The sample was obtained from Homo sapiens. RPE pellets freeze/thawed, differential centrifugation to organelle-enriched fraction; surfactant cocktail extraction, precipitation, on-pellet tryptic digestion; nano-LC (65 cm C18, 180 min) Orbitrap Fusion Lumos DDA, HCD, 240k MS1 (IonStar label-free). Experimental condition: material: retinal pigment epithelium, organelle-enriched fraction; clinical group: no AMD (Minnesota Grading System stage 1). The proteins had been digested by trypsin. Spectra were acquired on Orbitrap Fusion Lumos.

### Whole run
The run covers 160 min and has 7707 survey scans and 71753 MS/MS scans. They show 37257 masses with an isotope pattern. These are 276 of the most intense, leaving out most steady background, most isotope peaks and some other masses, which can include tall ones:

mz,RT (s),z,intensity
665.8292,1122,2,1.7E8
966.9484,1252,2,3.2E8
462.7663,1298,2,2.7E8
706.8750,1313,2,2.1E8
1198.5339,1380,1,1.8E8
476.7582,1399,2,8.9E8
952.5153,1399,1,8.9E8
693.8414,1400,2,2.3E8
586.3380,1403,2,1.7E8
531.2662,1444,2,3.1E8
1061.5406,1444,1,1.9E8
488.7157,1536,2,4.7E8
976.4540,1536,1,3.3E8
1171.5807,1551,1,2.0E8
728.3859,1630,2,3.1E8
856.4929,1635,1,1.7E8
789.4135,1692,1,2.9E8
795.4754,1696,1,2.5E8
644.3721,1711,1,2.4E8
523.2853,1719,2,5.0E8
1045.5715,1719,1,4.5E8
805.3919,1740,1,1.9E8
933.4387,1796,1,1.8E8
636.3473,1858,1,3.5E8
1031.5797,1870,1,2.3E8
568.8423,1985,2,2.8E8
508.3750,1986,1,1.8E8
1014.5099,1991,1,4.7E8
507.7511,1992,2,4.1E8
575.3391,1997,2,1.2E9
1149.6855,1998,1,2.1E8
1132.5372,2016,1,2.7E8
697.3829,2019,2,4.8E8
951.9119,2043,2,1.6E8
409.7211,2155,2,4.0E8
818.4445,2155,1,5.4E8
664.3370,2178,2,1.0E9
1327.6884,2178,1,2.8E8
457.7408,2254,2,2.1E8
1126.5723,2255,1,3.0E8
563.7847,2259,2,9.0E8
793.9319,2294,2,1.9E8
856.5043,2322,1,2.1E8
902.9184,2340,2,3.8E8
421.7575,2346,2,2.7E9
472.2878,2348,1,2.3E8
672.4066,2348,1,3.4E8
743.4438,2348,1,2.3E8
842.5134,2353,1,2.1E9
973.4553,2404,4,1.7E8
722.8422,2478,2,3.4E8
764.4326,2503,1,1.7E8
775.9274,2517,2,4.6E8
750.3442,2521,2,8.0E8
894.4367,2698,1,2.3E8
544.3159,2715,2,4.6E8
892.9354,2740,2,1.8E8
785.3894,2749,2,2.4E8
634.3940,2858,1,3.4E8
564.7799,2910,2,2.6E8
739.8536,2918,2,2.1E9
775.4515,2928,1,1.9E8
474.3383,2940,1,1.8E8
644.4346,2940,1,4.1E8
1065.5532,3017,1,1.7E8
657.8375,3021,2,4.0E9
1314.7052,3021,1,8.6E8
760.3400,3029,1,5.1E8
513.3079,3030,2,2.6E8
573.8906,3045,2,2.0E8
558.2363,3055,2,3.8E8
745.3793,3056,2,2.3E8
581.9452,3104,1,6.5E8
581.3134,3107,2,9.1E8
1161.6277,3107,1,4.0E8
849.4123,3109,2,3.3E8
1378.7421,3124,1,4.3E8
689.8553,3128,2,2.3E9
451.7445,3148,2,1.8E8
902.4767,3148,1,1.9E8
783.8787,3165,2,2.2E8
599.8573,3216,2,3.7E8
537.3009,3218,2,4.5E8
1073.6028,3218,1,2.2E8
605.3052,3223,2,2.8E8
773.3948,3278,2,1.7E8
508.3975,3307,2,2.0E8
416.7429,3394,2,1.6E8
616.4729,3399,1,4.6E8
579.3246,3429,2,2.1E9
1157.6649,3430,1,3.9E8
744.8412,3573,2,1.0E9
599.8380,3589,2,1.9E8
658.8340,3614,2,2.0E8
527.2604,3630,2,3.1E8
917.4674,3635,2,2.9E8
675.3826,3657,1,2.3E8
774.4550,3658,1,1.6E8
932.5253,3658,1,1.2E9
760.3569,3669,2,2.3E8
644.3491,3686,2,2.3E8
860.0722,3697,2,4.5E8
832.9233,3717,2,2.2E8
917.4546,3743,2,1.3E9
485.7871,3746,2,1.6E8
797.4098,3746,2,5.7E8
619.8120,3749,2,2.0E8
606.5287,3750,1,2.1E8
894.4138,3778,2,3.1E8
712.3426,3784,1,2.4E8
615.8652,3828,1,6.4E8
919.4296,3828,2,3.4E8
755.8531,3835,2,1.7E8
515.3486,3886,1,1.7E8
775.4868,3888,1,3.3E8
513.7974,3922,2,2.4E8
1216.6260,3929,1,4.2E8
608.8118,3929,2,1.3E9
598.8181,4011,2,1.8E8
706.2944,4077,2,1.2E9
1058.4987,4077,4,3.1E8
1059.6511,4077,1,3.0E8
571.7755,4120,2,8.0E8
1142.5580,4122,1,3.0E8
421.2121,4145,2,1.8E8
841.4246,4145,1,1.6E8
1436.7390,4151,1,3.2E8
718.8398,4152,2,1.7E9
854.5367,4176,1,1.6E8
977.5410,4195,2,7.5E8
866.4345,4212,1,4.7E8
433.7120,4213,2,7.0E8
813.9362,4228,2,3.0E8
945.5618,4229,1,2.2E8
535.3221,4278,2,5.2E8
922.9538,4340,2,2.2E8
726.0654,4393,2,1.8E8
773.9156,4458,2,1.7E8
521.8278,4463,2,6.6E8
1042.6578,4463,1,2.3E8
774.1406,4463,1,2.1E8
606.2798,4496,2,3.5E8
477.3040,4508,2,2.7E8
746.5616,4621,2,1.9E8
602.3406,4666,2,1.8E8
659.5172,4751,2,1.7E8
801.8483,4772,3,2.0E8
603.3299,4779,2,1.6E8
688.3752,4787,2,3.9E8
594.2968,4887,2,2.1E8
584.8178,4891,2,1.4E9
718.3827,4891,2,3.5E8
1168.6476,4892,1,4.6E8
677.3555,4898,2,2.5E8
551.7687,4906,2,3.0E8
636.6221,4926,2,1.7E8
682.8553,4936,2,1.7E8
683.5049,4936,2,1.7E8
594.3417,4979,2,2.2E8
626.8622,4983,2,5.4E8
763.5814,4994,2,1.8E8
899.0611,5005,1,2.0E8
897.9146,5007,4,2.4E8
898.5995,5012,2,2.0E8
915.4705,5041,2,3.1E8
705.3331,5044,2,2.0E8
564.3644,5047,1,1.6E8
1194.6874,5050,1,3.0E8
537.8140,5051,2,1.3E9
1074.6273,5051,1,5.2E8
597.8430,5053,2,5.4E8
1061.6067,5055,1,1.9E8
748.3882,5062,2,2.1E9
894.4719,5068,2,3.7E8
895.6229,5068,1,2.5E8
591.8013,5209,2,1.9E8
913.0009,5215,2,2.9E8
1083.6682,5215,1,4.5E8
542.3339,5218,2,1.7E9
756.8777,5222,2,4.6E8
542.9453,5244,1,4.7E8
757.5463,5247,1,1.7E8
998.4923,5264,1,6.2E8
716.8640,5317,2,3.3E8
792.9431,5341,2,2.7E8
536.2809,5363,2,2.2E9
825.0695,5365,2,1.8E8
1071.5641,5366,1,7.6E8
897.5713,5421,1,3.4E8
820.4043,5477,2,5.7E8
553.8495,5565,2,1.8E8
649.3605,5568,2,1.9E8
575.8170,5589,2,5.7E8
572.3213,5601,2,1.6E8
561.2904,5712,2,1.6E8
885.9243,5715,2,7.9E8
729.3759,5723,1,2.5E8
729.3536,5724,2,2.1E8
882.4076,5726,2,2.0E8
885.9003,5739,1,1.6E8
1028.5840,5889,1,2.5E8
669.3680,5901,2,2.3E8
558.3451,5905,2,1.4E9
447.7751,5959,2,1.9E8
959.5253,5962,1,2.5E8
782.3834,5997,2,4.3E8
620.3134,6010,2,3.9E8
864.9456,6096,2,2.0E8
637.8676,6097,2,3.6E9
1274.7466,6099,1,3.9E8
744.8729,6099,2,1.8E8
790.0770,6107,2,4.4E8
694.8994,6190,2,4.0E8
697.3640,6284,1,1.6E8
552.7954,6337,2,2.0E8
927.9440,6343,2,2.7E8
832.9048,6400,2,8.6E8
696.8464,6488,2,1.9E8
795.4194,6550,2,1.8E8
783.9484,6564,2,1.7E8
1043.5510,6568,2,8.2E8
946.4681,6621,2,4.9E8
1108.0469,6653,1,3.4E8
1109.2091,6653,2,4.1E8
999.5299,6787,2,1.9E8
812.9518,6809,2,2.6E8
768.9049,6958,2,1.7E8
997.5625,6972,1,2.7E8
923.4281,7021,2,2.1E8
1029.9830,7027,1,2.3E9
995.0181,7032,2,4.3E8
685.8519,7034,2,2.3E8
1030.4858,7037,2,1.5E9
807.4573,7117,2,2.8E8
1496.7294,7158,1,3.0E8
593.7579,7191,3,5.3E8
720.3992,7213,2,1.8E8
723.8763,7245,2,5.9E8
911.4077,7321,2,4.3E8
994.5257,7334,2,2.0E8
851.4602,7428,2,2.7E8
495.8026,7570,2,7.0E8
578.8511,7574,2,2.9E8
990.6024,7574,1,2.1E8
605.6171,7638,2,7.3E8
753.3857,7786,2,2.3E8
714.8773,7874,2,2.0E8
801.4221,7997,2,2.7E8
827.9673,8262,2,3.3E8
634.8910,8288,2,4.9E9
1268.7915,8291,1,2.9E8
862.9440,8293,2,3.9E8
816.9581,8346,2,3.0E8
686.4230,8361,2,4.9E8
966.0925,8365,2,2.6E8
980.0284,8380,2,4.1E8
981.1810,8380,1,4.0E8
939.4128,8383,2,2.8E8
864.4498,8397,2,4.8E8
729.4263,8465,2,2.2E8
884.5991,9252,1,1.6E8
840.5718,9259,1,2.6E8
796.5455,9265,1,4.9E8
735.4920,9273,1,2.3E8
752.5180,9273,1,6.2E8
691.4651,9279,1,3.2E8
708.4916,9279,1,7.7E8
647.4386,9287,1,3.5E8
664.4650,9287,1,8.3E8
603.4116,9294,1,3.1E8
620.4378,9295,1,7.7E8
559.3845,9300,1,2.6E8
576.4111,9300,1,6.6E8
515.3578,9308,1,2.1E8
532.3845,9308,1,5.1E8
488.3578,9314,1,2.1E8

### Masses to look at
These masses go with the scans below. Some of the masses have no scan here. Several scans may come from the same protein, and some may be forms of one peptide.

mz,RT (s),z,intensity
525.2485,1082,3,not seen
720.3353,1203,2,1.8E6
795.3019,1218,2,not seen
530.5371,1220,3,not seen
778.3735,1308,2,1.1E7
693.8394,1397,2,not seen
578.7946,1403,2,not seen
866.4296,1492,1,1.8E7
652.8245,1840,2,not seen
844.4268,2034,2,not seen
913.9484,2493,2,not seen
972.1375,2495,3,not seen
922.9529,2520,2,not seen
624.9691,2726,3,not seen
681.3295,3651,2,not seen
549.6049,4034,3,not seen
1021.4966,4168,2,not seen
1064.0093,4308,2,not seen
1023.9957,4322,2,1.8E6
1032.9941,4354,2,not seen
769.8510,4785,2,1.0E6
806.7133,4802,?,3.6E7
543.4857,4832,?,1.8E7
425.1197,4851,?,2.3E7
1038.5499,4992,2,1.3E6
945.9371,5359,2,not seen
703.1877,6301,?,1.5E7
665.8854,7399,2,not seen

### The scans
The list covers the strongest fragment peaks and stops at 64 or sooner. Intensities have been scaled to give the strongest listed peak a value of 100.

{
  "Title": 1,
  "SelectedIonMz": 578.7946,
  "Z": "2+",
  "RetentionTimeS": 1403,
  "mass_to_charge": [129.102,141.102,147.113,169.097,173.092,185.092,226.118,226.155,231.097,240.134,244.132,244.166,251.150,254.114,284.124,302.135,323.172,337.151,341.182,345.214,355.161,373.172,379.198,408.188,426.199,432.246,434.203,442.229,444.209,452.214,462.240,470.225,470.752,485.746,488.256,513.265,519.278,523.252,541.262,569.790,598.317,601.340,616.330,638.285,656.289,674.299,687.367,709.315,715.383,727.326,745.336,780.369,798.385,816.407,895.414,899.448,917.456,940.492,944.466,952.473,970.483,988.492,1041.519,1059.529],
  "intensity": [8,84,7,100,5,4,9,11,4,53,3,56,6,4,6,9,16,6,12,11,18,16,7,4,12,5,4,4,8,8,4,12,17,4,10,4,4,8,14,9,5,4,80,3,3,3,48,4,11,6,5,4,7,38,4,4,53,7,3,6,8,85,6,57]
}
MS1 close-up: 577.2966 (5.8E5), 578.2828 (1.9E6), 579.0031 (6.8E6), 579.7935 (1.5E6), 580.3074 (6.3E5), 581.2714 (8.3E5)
Annotated peaks: 147.113 [y1 +K]; 244.166 [y2 +P]; 345.214 [y3 +T]; 432.246 [y4 +S]; 519.278 [y5 +S]; 616.330 [y6 +P]; 687.367 [y7 +A]; 816.407 [y8 +E]; 917.456 [y9 +T]; 988.492 [y10 +A]; 1059.529 [y11 +A]; 169.097 [b2 +PA]; 240.134 [b3 +A]; 341.182 [b4 +T]; 470.225 [b5 +E]; 541.262 [b6 +A]; 129.102 [y1-H2O]; 226.155 [y2-H2O]; 598.317 [y6-H2O]; 899.448 [y9-H2O]; 970.483 [y10-H2O]; 485.746 [y10-H2O(2+)]; 1041.519 [y11-H2O]; 323.172 [b4-H2O]; 452.214 [b5-H2O]; 523.252 [b6-H2O]; 895.414 [b10-H2O]; 141.102 [a2]; 442.229 [a5]; 513.265 [a6]; 569.790 [p-H2O(2+)]; 173.092 [int AT]; 185.092 [int PS]; 231.097 [int TE]; 284.124 [int ATE-H2O]; 302.135 [int ATE]; 373.172 [int AATE]
Candidates:
1) PAATEAPSSTPK (firm, 99%)

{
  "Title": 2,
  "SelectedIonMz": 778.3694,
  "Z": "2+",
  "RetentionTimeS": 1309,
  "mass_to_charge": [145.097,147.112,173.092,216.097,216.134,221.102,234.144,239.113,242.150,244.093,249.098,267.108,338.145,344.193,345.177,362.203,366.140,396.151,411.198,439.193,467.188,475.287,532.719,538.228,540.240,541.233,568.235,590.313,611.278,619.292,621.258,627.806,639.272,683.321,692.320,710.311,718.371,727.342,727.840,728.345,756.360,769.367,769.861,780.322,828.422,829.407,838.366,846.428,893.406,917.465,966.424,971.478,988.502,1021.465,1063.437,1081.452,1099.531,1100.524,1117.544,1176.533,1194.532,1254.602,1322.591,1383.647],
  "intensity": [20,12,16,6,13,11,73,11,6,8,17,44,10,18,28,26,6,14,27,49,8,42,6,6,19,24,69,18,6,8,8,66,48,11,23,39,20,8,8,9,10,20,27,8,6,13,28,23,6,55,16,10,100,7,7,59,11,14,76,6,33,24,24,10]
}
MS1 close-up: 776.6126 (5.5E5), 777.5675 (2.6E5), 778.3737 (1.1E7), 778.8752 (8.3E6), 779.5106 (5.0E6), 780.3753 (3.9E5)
Annotated peaks: 147.112 [y1 +K]; 234.144 [y2 +S]; 362.203 [y3 +Q]; 475.287 [y4 +L]; 590.313 [y5 +D]; 718.371 [y6 +Q]; 846.428 [y7 +Q]; 917.465 [y8 +A]; 988.502 [y9 +A]; 1117.544 [y10 +E]; 1254.602 [y11 +H]; 627.806 [y11(2+)]; 1383.647 [y12 +E]; 692.320 [y12(2+)]; 727.840 [y13(2+) +A]; 173.092 [b2 +TA]; 439.193 [b4 +EH]; 568.235 [b5 +E]; 639.272 [b6 +A]; 710.311 [b7 +A]; 838.366 [b8 +Q]; 966.424 [b9 +Q]; 1081.452 [b10 +D]; 541.233 [b10(2+)]; 1194.532 [b11 +L]; 1322.591 [b12 +Q]; 216.134 [y2-H2O]; 344.193 [y3-H2O]; 345.177 [y3-NH3]; 828.422 [y7-H2O]; 829.407 [y7-NH3]; 971.478 [y9-NH3]; 1099.531 [y10-H2O]; 1100.524 [y10-NH3]; 619.292 [y11-NH3(2+)]; 683.321 [y12-H2O(2+)]; 621.258 [b6-H2O]; 1063.437 [b10-H2O]; 532.719 [b10-NH3(2+)]; 1176.533 [b11-H2O]; 145.097 [a2]; 411.198 [a4]; 540.240 [a5]; 611.278 [a6]; 769.367 [p-H2O(2+)]; 769.861 [p-NH3(2+)]; 216.097 [int QS]; 239.113 [int EH-CO]; 242.150 [int LQ]; 244.093 [int QD]; 249.098 [int EH-H2O]; 267.108 [int EH]; 338.145 [int AEH]; 396.151 [int EHE]; 467.188 [int AEHE]; 728.345 [y13(2+) 13C]
Candidates:
1) TAEHEAAQQDLQSK (firm, 99%)

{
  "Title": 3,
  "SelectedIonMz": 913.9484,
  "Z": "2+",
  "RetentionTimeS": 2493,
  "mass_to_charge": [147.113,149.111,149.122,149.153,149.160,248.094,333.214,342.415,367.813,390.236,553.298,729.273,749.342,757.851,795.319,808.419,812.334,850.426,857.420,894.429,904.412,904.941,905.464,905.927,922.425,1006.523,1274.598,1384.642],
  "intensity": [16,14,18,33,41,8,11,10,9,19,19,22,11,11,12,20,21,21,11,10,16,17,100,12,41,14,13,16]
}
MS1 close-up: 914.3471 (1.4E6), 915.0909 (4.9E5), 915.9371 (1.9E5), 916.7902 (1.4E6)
Annotated peaks: 147.113 [y1 +K]; 333.214 [y3 +SV]; 390.236 [y4 +G]; 553.298 [y5 +Y]; 808.419 [y8 +PSA]; 905.464 [y9 +P]; 1006.523 [y10 +T]; 1384.642 [y14]; 857.420 [y17(2+) +SLE]; 922.425 [b9]; 1274.598 [b13]; 904.412 [b9-H2O]; 894.429 [a9]; 904.941 [p-H2O(2+)]
Candidates:
1) LSLEGD[Dehydrated]HSTPPSAYGSVK (tentative, 60%)
2) LSLEGDHS[Dehydrated]TPPSAYGSVK (speculative, 25%)
3) something unlisted (speculative, 15%)

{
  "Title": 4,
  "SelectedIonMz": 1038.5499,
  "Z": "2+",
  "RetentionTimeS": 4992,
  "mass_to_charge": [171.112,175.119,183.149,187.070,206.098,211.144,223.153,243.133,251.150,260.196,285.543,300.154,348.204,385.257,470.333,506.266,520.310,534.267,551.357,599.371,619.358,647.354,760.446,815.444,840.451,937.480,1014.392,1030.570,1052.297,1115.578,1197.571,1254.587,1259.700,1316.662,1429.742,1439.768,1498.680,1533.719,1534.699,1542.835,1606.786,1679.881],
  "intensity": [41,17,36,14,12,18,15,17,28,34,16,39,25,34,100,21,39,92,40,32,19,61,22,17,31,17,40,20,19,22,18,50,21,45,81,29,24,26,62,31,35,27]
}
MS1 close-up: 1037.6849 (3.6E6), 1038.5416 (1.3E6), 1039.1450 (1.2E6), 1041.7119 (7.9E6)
Annotated peaks: 260.196 [y2 +LK]; 470.333 [y4 +PL]; 599.371 [y5 +E]; 815.444 [y7 +TD]; 1115.578 [y10 +SNV]; 1316.662 [y12 +NS]; 1429.742 [y13 +I]; 1542.835 [y14 +I]; 1679.881 [y15 +H]; 840.451 [y15(2+)]; 187.070 [b2 +GE]; 534.267 [b5 +PLH]; 647.354 [b6 +I]; 760.446 [b7 +I]; 1606.786 [b15]; 506.266 [y9-NH3(2+)]; 619.358 [a6]; 183.149 [int PL-CO]; 211.144 [int PL]; 223.153 [int LH-CO]; 251.150 [int LH]; 348.204 [int PLH]
Candidates:
1) GEPLHIINSSNVTDEPLLK (firm, 99%)

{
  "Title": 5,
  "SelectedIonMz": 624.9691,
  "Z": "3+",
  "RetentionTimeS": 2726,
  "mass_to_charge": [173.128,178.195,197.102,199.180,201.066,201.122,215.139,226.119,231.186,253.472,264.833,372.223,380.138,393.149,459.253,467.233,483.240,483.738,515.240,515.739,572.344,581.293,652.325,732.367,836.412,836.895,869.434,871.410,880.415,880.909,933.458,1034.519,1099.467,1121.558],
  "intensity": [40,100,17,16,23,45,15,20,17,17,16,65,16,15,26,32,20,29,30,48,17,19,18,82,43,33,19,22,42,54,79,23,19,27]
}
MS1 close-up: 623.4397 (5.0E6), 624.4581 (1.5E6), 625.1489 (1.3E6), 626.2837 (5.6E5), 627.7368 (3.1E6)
Annotated peaks: 581.293 [y5]; 652.325 [y6 +A]; 836.412 [y8 +PS]; 933.458 [y9 +P]; 467.233 [y9(2+)]; 1034.519 [y10 +T]; 1121.558 [y11 +S]; 836.895 [y16(2+)]; 880.415 [y17(2+) +S]; 201.122 [b2 +LS]; 871.410 [y17-H2O(2+)]; 173.128 [a2]
Candidates:
1) LSLEGDHSTPPSAYGS[Formyl]VK (speculative, 35%)
2) something unlisted (fair, 65%)

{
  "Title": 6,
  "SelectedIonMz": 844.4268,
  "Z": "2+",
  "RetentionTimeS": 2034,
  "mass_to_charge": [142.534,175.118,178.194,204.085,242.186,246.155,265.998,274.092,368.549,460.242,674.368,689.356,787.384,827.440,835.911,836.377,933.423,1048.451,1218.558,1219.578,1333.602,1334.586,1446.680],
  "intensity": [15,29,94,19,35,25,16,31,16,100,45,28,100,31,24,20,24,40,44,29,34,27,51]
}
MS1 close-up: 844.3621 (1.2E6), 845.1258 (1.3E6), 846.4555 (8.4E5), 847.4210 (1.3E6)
Annotated peaks: 175.118 [y1 +R]; 246.155 [y2 +A]; 689.356 [y6]; 933.423 [y8 +ED]; 1048.451 [y9 +D]; 1218.558 [y11 +GL]; 242.186 [b2 +LK]; 835.911 [p-NH3(2+)]
Candidates:
1) LKLDGLDEDGEKEAR (firm, 99%)

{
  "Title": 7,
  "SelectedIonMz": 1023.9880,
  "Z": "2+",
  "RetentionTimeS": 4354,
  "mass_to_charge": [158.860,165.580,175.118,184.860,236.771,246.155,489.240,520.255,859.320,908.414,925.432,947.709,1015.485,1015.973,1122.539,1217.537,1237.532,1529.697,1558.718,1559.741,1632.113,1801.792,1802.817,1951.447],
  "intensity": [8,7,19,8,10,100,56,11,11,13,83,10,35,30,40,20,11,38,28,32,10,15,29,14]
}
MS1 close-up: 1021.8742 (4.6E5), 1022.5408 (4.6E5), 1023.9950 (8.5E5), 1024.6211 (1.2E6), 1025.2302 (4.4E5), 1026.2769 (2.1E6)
Annotated peaks: 175.118 [y1 +R]; 246.155 [y2 +A]; 489.240 [y4 +QD]; 1122.539 [y9]; 925.432 [b9]; 1217.537 [b11 +YE]; 1558.718 [b14 +LID]; 1802.817 [y16-NH3]; 908.414 [b9-NH3]
Candidates:
1) RAEDGSVID[Dehydrated]YELIDQDAR (speculative, 15%)
2) RAED[Dehydrated]GSVIDYELIDQDAR (speculative, 15%)
3) RAEDGS[Dehydrated]VIDYELIDQDAR (speculative, 5%)
4) something unlisted (fair, 65%)

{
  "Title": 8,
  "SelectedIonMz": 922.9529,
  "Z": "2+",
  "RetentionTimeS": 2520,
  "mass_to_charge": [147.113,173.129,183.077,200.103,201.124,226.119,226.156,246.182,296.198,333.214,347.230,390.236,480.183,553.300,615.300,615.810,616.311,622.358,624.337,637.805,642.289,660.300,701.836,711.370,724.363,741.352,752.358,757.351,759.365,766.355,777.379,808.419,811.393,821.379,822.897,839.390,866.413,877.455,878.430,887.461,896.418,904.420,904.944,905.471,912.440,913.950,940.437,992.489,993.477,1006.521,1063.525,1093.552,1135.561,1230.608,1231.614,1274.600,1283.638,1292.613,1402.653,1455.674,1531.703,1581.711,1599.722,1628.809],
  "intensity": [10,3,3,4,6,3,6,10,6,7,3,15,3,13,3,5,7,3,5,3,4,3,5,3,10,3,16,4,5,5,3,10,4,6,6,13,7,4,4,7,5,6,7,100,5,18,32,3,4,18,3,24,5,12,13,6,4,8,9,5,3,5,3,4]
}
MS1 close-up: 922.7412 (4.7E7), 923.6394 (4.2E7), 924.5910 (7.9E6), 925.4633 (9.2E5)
Annotated peaks: 147.113 [y1 +K]; 246.182 [y2 +V]; 333.214 [y3 +S]; 390.236 [y4 +G]; 553.300 [y5 +Y]; 624.337 [y6 +A]; 711.370 [y7 +S]; 808.419 [y8 +P]; 905.471 [y9 +P]; 1006.521 [y10 +T]; 1093.552 [y11 +S]; 1230.608 [y12 +H]; 615.810 [y12(2+)]; 1402.653 [y14 +GD]; 701.836 [y14(2+)]; 1531.703 [y15 +E]; 766.355 [y15(2+)]; 822.897 [y16(2+) +L]; 866.413 [y17(2+) +S]; 201.124 [b2 +LS]; 615.300 [b6]; 752.358 [b7 +H]; 839.390 [b8 +S]; 940.437 [b9 +T]; 1292.613 [b13]; 1455.674 [b14 +Y]; 1599.722 [b16 +GS]; 887.461 [y9-H2O]; 757.351 [y15-H2O(2+)]; 296.198 [b3-H2O]; 821.379 [b8-H2O]; 1274.600 [b13-H2O]; 637.805 [b13-H2O(2+)]; 1581.711 [b16-H2O]; 173.129 [a2]; 724.363 [a7]; 811.393 [a8]; 912.440 [a9]; 913.950 [p-H2O(2+)]; 616.311 [y12(2+) 13C]; 1231.614 [y12 13C]
Candidates:
1) LSLEGDHSTPPSAYGSVK (firm, 99%)

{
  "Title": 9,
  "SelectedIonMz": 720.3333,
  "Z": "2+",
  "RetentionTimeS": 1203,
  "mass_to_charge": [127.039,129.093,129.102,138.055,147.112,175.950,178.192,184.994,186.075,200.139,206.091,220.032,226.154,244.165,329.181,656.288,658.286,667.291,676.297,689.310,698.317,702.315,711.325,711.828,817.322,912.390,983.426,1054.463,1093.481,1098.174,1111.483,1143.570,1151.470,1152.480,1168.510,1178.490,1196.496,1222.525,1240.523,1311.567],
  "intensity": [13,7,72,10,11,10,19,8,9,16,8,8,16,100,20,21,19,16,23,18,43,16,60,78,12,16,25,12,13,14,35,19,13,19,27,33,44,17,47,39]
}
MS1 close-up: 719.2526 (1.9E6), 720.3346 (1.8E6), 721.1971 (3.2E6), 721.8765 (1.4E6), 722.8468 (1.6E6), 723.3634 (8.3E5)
Annotated peaks: 147.112 [y1 +K]; 244.165 [y2 +P]; 912.390 [y8]; 983.426 [y9 +A]; 1054.463 [y10 +A]; 1111.483 [y11 +G]; 1240.523 [y12 +E]; 1311.567 [y13 +A]; 656.288 [y13(2+)]; 200.139 [b2 +KA]; 329.181 [b3 +E]; 1196.496 [b12]; 129.102 [y1-H2O]; 226.154 [y2-H2O]; 1093.481 [y11-H2O]; 1222.525 [y12-H2O]; 1178.490 [b12-H2O]; 1168.510 [a12]; 711.325 [p-H2O(2+)]; 711.828 [p-H2O(2+) 13C]
Candidates:
1) KAEGAATEEEGTPK with a sodium ion in place of a proton (+21.982 Da) (unlocalised) (good, 90%)

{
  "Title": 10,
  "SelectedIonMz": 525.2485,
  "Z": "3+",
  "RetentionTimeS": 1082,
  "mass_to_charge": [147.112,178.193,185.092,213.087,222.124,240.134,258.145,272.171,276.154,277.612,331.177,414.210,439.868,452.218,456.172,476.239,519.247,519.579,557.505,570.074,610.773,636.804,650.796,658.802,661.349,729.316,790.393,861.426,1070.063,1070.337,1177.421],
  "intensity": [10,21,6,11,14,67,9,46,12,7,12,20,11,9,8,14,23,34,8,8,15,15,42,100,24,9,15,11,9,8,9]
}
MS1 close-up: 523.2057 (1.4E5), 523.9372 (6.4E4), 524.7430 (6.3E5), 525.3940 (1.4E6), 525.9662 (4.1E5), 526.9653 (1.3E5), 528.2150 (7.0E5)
Annotated peaks: 147.112 [y1 +K]; 276.154 [y2 +E]; 476.239 [y4 +AE]; 661.349 [y6 +GK]; 331.177 [y6(2+)]; 790.393 [y7 +E]; 861.426 [y8 +A]; 658.802 [y12(2+)]; 258.145 [b2 +EK]; 240.134 [b2-H2O]; 452.218 [b4-H2O]; 519.247 [p-H2O(3+)]; 519.579 [p-NH3(3+)]; 185.092 [int PD-CO]; 213.087 [int PD]; 456.172 [int PDQD]
Candidates:
1) EKPDQDAEGKAEEK (firm, 99%)

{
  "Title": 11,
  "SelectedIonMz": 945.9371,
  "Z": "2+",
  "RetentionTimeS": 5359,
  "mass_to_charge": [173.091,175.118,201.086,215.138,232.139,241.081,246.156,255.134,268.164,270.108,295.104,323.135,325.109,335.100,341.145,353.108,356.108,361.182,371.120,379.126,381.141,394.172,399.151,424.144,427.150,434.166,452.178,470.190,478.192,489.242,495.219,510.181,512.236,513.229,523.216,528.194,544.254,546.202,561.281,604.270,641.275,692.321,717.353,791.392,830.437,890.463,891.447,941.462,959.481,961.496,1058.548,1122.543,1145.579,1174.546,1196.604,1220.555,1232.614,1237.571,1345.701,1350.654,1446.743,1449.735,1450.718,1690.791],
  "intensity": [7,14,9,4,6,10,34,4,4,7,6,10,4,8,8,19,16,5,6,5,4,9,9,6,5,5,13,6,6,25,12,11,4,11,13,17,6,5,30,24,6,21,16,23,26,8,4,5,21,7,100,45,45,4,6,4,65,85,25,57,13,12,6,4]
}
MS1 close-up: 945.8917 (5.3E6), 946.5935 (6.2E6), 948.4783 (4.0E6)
Annotated peaks: 175.118 [y1 +R]; 246.156 [y2 +A]; 361.182 [y3 +D]; 489.242 [y4 +Q]; 604.270 [y5 +D]; 717.353 [y6 +I]; 830.437 [y7 +L]; 959.481 [y8 +E]; 1122.543 [y9 +Y]; 1237.571 [y10 +D]; 1350.654 [y11 +I]; 1449.735 [y12 +V]; 1690.791 [y15 +D[Dehydrated]GS]; 201.086 [b2 +AE]; 941.462 [y8-H2O]; 1220.555 [y10-NH3]; 424.144 [b5-H2O]; 523.216 [b6-H2O]; 173.091 [a2]; 270.108 [a3]; 341.145 [int D[Dehydrated]GSV]; 371.120 [int ED[Dehydrated]GS]
Candidates:
1) AED[Dehydrated]GSVIDYELIDQDAR (tentative, 60%)
2) AEDGS[Dehydrated]VIDYELIDQDAR (speculative, 30%)

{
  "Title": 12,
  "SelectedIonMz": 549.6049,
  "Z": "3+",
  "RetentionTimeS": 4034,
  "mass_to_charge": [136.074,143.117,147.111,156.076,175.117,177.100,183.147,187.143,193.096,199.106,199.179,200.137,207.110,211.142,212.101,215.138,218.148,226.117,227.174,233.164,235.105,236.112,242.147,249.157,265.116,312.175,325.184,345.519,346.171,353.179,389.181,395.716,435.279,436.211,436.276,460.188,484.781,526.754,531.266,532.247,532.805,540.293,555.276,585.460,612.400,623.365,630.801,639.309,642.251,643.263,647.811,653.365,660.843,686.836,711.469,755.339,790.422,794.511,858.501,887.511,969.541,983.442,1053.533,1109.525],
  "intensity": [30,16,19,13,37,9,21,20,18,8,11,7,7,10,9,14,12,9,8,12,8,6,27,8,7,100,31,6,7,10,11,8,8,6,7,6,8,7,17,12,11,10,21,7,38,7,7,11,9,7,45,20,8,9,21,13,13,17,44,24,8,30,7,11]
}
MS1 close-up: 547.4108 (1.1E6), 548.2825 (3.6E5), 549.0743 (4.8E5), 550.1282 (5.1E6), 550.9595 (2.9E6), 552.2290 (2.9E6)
Annotated peaks: 175.117 [y1 +R]; 312.175 [y2 +H]; 653.365 [y5 +LLD]; 790.422 [y6 +H]; 395.716 [y6(2+)]; 1109.525 [y9 +GDF]; 555.276 [y9(2+)]; 647.811 [y11(2+) +GQ]; 353.179 [b4]; 639.309 [y11-NH3(2+)]; 226.117 [a3]; 325.184 [a4]; 242.147 [int AAV]
Candidates:
1) [Gln->pyro-Glu]-QAAVGQGDFHLLDHR (firm, 99%)

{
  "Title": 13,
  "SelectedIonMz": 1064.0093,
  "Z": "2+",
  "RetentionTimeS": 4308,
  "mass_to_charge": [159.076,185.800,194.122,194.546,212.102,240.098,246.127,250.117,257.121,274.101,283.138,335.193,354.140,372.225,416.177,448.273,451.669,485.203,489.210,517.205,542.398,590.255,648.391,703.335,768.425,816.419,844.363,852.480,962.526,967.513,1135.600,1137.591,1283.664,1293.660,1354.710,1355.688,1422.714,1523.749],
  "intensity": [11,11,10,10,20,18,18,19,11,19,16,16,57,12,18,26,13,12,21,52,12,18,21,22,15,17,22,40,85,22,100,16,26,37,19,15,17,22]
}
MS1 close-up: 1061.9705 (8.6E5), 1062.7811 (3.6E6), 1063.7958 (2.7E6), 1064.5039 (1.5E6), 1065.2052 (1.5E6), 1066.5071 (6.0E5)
Annotated peaks: 335.193 [y3 +STK]; 448.273 [y4 +L]; 648.391 [y6 +TV]; 852.480 [y8 +GF]; 967.513 [y9 +D]; 1135.600 [y11 +PA]; 1293.660 [y13 +GT]; 1422.714 [y14 +E]; 1523.749 [y15 +T]; 416.177 [b5]; 703.335 [y14-NH3(2+)]; 212.102 [b3-H2O]; 283.138 [b4-H2O]; 485.203 [b6-H2O]; 159.076 [int AS]; 274.101 [int SAD]
Candidates:
1) AASADSTTEGTPADGFTVLSTK (good, 90%)

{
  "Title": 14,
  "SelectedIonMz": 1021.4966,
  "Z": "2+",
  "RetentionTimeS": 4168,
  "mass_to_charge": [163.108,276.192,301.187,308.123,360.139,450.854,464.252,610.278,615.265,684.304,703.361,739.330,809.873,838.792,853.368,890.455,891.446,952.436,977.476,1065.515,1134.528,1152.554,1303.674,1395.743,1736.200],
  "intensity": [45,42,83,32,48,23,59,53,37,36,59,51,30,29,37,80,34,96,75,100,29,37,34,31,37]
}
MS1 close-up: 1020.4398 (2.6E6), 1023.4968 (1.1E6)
Annotated peaks: nothing assigned
Candidates: no peptide assigned

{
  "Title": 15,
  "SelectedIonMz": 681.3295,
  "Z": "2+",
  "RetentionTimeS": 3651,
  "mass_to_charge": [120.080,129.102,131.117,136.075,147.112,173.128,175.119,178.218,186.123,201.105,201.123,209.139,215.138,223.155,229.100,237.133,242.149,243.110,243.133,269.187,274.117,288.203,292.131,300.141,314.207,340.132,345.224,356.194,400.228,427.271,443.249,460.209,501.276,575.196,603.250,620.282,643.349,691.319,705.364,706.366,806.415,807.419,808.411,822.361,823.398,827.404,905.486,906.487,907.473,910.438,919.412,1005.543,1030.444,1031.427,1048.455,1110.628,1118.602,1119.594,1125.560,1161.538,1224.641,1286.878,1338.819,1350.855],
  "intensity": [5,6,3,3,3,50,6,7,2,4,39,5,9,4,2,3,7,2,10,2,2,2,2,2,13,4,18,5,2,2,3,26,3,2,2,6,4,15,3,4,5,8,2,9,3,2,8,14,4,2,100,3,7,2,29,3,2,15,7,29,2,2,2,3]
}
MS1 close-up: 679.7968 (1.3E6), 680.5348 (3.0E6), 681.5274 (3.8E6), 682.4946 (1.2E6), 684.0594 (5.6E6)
Annotated peaks: 175.119 [y1 +R]; 288.203 [y2 +L]; 345.224 [y3 +G]; 620.282 [y5 +C[Carbamidomethyl]D]; 691.319 [y6 +A]; 822.361 [y7 +M]; 919.412 [y8 +P]; 460.209 [y8(2+)]; 1048.455 [y9 +E]; 1161.538 [y10 +I]; 201.123 [b2 +TV]; 314.207 [b3 +I]; 443.249 [b4 +E]; 603.250 [y5-NH3]; 1030.444 [y9-H2O]; 1031.427 [y9-NH3]; 173.128 [a2]; 201.105 [int PM-CO]; 215.138 [int IE-CO]; 229.100 [int PM]; 243.133 [int IE]; 575.196 [int PMAC[Carbamidomethyl]D]
Candidates:
1) TVIEPMAC[Carbamidomethyl]DGLR (firm, 99%)
Further peaks fit a co-eluting peptide: IQNVVTSFAPQR, charge 2, m/z 680.37; its peaks: 242.149 [b2]; 356.194 [b3]; 400.228 [y3]; 705.364 [y6]; 806.415 [y7]; 905.486 [y8]

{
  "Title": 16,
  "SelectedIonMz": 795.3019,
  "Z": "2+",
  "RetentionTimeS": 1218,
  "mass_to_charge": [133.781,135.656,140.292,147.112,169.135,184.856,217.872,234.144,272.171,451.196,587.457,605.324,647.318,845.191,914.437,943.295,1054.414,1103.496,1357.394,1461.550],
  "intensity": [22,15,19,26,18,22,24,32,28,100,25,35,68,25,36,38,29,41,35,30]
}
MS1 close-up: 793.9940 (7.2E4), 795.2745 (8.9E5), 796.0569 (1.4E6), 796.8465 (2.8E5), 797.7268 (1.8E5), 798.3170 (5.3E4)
Annotated peaks: 147.112 [y1 +K]; 234.144 [y2 +S]; 451.196 [y4 +GC[Carbamidomethyl]]; 647.318 [y6 +PV]; 1054.414 [y9 +SC[Carbamidomethyl]C[Carbamidomethyl]]; 943.295 [b7]
Candidates:
1) KSC[Carbamidomethyl]C[Carbamidomethyl]SC[Carbamidomethyl]C[Carbamidomethyl]PVGC[Carbamidomethyl]SK (good, 90%)

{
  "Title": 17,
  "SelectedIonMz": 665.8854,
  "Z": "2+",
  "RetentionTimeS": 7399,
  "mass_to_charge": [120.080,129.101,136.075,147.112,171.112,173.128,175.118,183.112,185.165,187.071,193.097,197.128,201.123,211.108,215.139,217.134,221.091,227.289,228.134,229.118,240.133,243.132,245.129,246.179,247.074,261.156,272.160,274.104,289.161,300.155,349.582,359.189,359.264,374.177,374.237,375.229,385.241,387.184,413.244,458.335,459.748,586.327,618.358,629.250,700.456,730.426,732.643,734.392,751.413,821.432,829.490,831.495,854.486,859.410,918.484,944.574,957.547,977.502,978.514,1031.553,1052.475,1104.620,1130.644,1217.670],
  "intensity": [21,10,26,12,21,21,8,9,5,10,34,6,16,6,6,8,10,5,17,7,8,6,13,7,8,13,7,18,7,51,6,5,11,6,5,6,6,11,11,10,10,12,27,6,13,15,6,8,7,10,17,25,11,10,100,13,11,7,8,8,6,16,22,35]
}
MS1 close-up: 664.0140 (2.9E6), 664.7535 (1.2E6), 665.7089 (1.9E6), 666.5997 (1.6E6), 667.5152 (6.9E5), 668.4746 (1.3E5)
Annotated peaks: 147.112 [y1 +K]; 246.179 [y2 +V]; 359.264 [y3 +L]; 458.335 [y4 +V]; 700.456 [y6 +EL]; 831.495 [y7 +M]; 944.574 [y8 +I]; 1130.644 [y10 +GE]; 1217.670 [y11 +S]; 201.123 [b2 +IS]; 387.184 [b4 +GE]; 129.101 [y1-H2O]; 183.112 [b2-H2O]; 240.133 [b3-H2O]; 173.128 [a2]; 359.189 [a4]; 274.104 [int SGE]; 300.155 [int GEI]
Candidates:
1) ISGEIMELVLVK (firm, 99%)

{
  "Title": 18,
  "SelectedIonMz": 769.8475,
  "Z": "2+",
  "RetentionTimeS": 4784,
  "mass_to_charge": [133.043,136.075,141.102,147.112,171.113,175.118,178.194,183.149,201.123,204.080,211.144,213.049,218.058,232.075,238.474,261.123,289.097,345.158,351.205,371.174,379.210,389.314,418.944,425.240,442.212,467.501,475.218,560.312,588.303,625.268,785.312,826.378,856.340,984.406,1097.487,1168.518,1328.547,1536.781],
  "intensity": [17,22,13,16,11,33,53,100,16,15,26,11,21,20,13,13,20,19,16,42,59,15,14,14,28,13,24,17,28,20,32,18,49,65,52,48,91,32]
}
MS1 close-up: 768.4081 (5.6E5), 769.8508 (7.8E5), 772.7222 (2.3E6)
Annotated peaks: 175.118 [y1 +R]; 379.210 [y3 +GF]; 625.268 [y5 +MD]; 785.312 [y6 +C[Carbamidomethyl]]; 856.340 [y7 +A]; 984.406 [y8 +Q]; 1097.487 [y9 +L]; 1168.518 [y10 +A]; 1328.547 [y11 +C[Carbamidomethyl]]; 211.144 [b2 +PI]; 371.174 [b3 +C[Carbamidomethyl]]; 442.212 [b4 +A]; 183.149 [a2]; 204.080 [int C[Carbamidomethyl]A-CO]; 232.075 [int C[Carbamidomethyl]A]; 345.158 [int IC[Carbamidomethyl]A]; 133.043 [C(cam) immonium]
Candidates:
1) PIC[Carbamidomethyl]ALQAC[Carbamidomethyl]MDGFR (firm, 99%)

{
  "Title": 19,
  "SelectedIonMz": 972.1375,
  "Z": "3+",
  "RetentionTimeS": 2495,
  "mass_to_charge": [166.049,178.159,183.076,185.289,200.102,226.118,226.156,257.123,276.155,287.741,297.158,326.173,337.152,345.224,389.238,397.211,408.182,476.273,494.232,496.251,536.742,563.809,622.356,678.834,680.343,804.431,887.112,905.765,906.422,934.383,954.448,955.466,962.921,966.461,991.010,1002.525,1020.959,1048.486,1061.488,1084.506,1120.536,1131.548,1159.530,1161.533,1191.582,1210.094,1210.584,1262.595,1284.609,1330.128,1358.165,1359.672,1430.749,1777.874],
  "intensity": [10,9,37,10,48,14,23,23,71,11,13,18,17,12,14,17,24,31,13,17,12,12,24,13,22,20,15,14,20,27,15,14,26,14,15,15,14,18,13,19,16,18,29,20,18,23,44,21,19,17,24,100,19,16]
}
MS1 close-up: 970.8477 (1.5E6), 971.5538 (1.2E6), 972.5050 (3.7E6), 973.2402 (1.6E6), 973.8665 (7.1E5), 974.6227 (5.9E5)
Annotated peaks: 276.155 [y2 +KE]; 476.273 [y4 +TV]; 804.431 [y7 +QTV]; 1120.536 [y10 +NSD]; 1191.582 [y11 +A]; 1359.672 [y13 +PA]; 680.343 [y13(2+)]; 991.010 [y19(2+)]; 1210.094 [y23(2+)]; 1358.165 [y27(2+)]; 200.102 [b2 +AQ]; 257.123 [b3 +G]; 496.251 [b6 +PAA]; 934.383 [b10]; 1159.530 [b12 +PK]; 183.076 [b2-NH3]; 337.152 [b4-NH3]; 408.182 [b5-NH3]; 1161.533 [b24-H2O(2+)]; 966.461 [p-NH3(3+)]; 226.118 [int GPA]; 226.156 [int PK]; 297.158 [int GPAA]; 622.356 [int PKPVEA]
Candidates:
1) AQGPAASAEEPKPVEAPAANSDQTVTVKE, carrying a sodium ion in place of a proton (+21.982 Da) at an undetermined site (tentative, 40%)
2) something unlisted (tentative, 60%)

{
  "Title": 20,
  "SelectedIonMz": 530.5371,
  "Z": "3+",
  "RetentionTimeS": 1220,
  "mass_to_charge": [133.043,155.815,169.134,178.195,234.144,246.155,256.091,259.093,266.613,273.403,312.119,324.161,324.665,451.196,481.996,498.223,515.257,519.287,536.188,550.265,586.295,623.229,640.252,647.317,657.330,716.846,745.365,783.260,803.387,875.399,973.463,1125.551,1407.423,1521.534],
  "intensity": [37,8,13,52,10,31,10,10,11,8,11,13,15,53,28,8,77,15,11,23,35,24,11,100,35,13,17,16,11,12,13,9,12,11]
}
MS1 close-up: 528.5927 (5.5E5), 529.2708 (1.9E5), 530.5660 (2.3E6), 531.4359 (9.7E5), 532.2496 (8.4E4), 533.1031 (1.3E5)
The same neutral mass as scan 16, at another charge and at about the same time. The peaks in common include scan 16's y2, y4 and y6.
Annotated peaks: 234.144 [y2 +SK]; 451.196 [y4 +GC[Carbamidomethyl]]; 550.265 [y5 +V]; 647.317 [y6 +P]; 324.161 [y6(2+)]; 536.188 [b4]; 623.229 [b5 +S]; 312.119 [b5(2+)]; 783.260 [b6 +C[Carbamidomethyl]]; 133.043 [C(cam) immonium]
Candidates:
1) KSC[Carbamidomethyl]C[Carbamidomethyl]SC[Carbamidomethyl]C[Carbamidomethyl]PVGC[Carbamidomethyl]SK (firm, 99%)

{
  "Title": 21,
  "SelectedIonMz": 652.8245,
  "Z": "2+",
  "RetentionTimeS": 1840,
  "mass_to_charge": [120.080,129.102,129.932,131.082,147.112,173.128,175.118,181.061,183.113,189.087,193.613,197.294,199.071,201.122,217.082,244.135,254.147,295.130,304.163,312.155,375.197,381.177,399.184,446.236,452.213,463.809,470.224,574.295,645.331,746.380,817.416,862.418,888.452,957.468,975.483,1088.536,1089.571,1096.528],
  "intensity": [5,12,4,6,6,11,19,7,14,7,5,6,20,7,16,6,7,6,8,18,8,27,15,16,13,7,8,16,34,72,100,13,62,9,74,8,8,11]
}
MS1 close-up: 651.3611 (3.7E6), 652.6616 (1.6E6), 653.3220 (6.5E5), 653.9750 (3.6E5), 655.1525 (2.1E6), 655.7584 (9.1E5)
Annotated peaks: 175.118 [y1 +R]; 304.163 [y2 +E]; 375.197 [y3 +A]; 446.236 [y4 +A]; 574.295 [y5 +Q]; 645.331 [y6 +A]; 746.380 [y7 +T]; 817.416 [y8 +A]; 888.452 [y9 +A]; 975.483 [y10 +S]; 217.082 [b2 +ES]; 957.468 [y10-H2O]; 199.071 [b2-H2O]; 312.155 [b3-H2O]; 399.184 [b4-H2O]; 470.224 [b5-H2O]; 189.087 [a2]; 173.128 [int SL-CO]; 183.113 [int SL-H2O]; 201.122 [int SL]
Candidates:
1) ESLSAATAQAAER (firm, 99%)

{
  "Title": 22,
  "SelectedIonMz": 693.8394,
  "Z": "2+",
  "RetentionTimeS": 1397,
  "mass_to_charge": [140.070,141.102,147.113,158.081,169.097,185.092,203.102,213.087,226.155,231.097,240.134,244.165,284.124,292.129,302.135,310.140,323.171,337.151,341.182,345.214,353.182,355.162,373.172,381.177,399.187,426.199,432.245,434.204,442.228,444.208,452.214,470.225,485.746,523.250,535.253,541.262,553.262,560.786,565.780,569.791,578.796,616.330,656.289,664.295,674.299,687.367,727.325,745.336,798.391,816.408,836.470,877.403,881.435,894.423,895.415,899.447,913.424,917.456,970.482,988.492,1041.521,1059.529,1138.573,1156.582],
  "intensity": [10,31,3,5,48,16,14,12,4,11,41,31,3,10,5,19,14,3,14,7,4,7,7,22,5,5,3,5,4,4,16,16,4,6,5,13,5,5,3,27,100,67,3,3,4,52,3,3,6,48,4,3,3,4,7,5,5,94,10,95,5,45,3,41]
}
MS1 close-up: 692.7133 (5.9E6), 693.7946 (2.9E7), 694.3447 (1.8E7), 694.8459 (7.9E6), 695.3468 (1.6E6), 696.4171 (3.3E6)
Against scan 1, this peptide measures about 230.09 Da heavier. Shared peaks include that scan's y3, y4, y6, y7, y8, y9, y10 and y11. Shifted by that mass: scan 1's b2 to 399.187 (b4 here), b3 to 470.225 (b5 here).
Annotated peaks: 147.113 [y1 +K]; 244.165 [y2 +P]; 345.214 [y3 +T]; 432.245 [y4 +S]; 616.330 [y6 +PS]; 687.367 [y7 +A]; 816.408 [y8 +E]; 917.456 [y9 +T]; 988.492 [y10 +A]; 1059.529 [y11 +A]; 1156.582 [y12 +P]; 578.796 [y12(2+)]; 231.097 [b2 +ET]; 399.187 [b4 +PA]; 470.225 [b5 +A]; 226.155 [y2-H2O]; 798.391 [y8-H2O]; 899.447 [y9-H2O]; 970.482 [y10-H2O]; 485.746 [y10-H2O(2+)]; 1041.521 [y11-H2O]; 1138.573 [y12-H2O]; 569.791 [y12-H2O(2+)]; 213.087 [b2-H2O]; 310.140 [b3-H2O]; 381.177 [b4-H2O]; 452.214 [b5-H2O]; 553.262 [b6-H2O]; 203.102 [a2]; 442.228 [a5]; 141.102 [int PA-CO]; 169.097 [int PA]; 185.092 [int PS]; 240.134 [int PAA]; 284.124 [int ATE-H2O]; 302.135 [int ATE]; 341.182 [int TPAA]; 373.172 [int AATE]; 541.262 [int PAATEA]
Candidates:
1) ETPAATEAPSSTPK (firm, 99%)

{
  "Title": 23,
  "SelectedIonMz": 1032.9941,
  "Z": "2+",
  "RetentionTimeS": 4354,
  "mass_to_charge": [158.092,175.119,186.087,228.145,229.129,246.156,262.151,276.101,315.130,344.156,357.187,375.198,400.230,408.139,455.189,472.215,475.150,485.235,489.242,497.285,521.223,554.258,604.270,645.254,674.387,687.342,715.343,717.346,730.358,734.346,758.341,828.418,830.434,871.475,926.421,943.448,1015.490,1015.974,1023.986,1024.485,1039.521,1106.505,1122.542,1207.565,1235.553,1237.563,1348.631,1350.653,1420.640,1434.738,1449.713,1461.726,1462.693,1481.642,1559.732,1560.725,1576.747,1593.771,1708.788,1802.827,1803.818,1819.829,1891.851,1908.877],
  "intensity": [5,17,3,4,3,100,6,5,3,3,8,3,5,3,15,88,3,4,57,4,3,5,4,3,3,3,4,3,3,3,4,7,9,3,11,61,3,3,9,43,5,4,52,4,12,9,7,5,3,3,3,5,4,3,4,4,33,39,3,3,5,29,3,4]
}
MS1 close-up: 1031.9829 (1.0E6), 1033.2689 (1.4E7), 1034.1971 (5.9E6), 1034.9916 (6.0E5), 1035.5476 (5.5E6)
Annotated peaks: 175.119 [y1 +R]; 246.156 [y2 +A]; 489.242 [y4 +QD]; 604.270 [y5 +D]; 717.346 [y6 +I]; 830.434 [y7 +L]; 1122.542 [y9 +YE]; 1237.563 [y10 +D]; 1350.653 [y11 +I]; 1449.713 [y12 +V]; 1593.771 [y14 +GS]; 1708.788 [y15 +D]; 1908.877 [y17 +AE]; 228.145 [b2 +RA]; 357.187 [b3 +E]; 472.215 [b4 +D]; 715.343 [b7 +GSV]; 828.418 [b8 +I]; 943.448 [b9 +D]; 1106.505 [b10 +Y]; 1235.553 [b11 +E]; 1348.631 [b12 +L]; 1461.726 [b13 +I]; 1576.747 [b14 +D]; 1819.829 [b16 +QD]; 158.092 [y1-NH3]; 229.129 [y2-NH3]; 344.156 [y3-NH3]; 1891.851 [y17-NH3]; 455.189 [b4-NH3]; 926.421 [b9-NH3]; 1559.732 [b14-NH3]; 687.342 [a7]; 1023.986 [p-H2O(2+)]; 1024.485 [p-NH3(2+)]; 315.130 [int QDA]; 408.139 [int DYE]; 521.223 [int IDYE]; 1560.725 [b14-NH3 13C]
Candidates:
1) RAEDGSVIDYELIDQDAR (firm, 99%)

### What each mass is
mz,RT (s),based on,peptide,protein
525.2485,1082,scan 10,EKPDQDAEGKAEEK,BASP1
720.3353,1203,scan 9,KAEGAATEEEGTPK with a sodium ion in place of a proton (+21.982 Da); the site is not settled,BASP1
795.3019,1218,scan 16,KSC[Carbamidomethyl]C[Carbamidomethyl]SC[Carbamidomethyl]C[Carbamidomethyl]PVGC[Carbamidomethyl]SK,MT1F
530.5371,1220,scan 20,KSC[Carbamidomethyl]C[Carbamidomethyl]SC[Carbamidomethyl]C[Carbamidomethyl]PVGC[Carbamidomethyl]SK,MT1F
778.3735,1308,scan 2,TAEHEAAQQDLQSK,KTN1
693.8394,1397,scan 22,ETPAATEAPSSTPK,BASP1
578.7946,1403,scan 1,PAATEAPSSTPK,BASP1
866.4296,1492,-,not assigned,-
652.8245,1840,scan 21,ESLSAATAQAAER,VPS13C
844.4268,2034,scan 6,LKLDGLDEDGEKEAR,LRPAP1
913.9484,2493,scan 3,LSLEGD[Dehydrated]HSTPPSAYGSVK (uncertain),"ANXA2 (or a close relative), if the peptide is right"
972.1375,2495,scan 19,"AQGPAASAEEPKPVEAPAANSDQTVTVKE and a sodium ion in place of a proton (+21.982 Da), position not fixed by the fragments (only a guess)","BASP1, if the peptide is right"
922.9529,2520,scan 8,LSLEGDHSTPPSAYGSVK,ANXA2 (or a close relative)
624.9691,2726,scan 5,LSLEGDHSTPPSAYGS[Formyl]VK (only a guess),"ANXA2 (or a close relative), if the peptide is right"
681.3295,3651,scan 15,TVIEPMAC[Carbamidomethyl]DGLR,ATP2B4
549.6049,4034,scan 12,[Gln->pyro-Glu]-QAAVGQGDFHLLDHR,SCO2
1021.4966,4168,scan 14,not assigned,-
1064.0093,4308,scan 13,AASADSTTEGTPADGFTVLSTK,MACROH2A1
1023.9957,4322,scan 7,RAEDGSVID[Dehydrated]YELIDQDAR (only a guess),"ANXA2, if the peptide is right"
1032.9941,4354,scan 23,RAEDGSVIDYELIDQDAR,ANXA2
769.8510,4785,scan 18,PIC[Carbamidomethyl]ALQAC[Carbamidomethyl]MDGFR,AHCYL2 (or a close relative)
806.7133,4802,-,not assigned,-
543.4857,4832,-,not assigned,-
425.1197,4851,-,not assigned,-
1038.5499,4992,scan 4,GEPLHIINSSNVTDEPLLK,VPS13C
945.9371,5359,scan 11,AED[Dehydrated]GSVIDYELIDQDAR (site uncertain),ANXA2
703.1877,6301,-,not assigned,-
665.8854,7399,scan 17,ISGEIMELVLVK,VPS13C

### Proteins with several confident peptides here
- Scans 1, 9, 10 and 22: 4 peptides of Brain acid soluble protein 1 (BASP1, P80723). These scans cover residues 25-38, 56-69 and 185-198 of its 227 residues. Scan 19 may belong here too.
- Scans 4, 17 and 21: 3 peptides of Intermembrane lipid transfer protein VPS13C (VPS13C, Q709C8). These scans cover residues 1212-1224, 1489-1507 and 2706-2717 of its 3753 residues.
- Scans 8, 11 and 23: 3 peptides of Annexin A2 (ANXA2, P07355). These scans cover residues 11-28 and 179-196 of its 339 residues. 1 of the peptides could also come from a close relative. Scans 3, 5 and 7 may belong here too.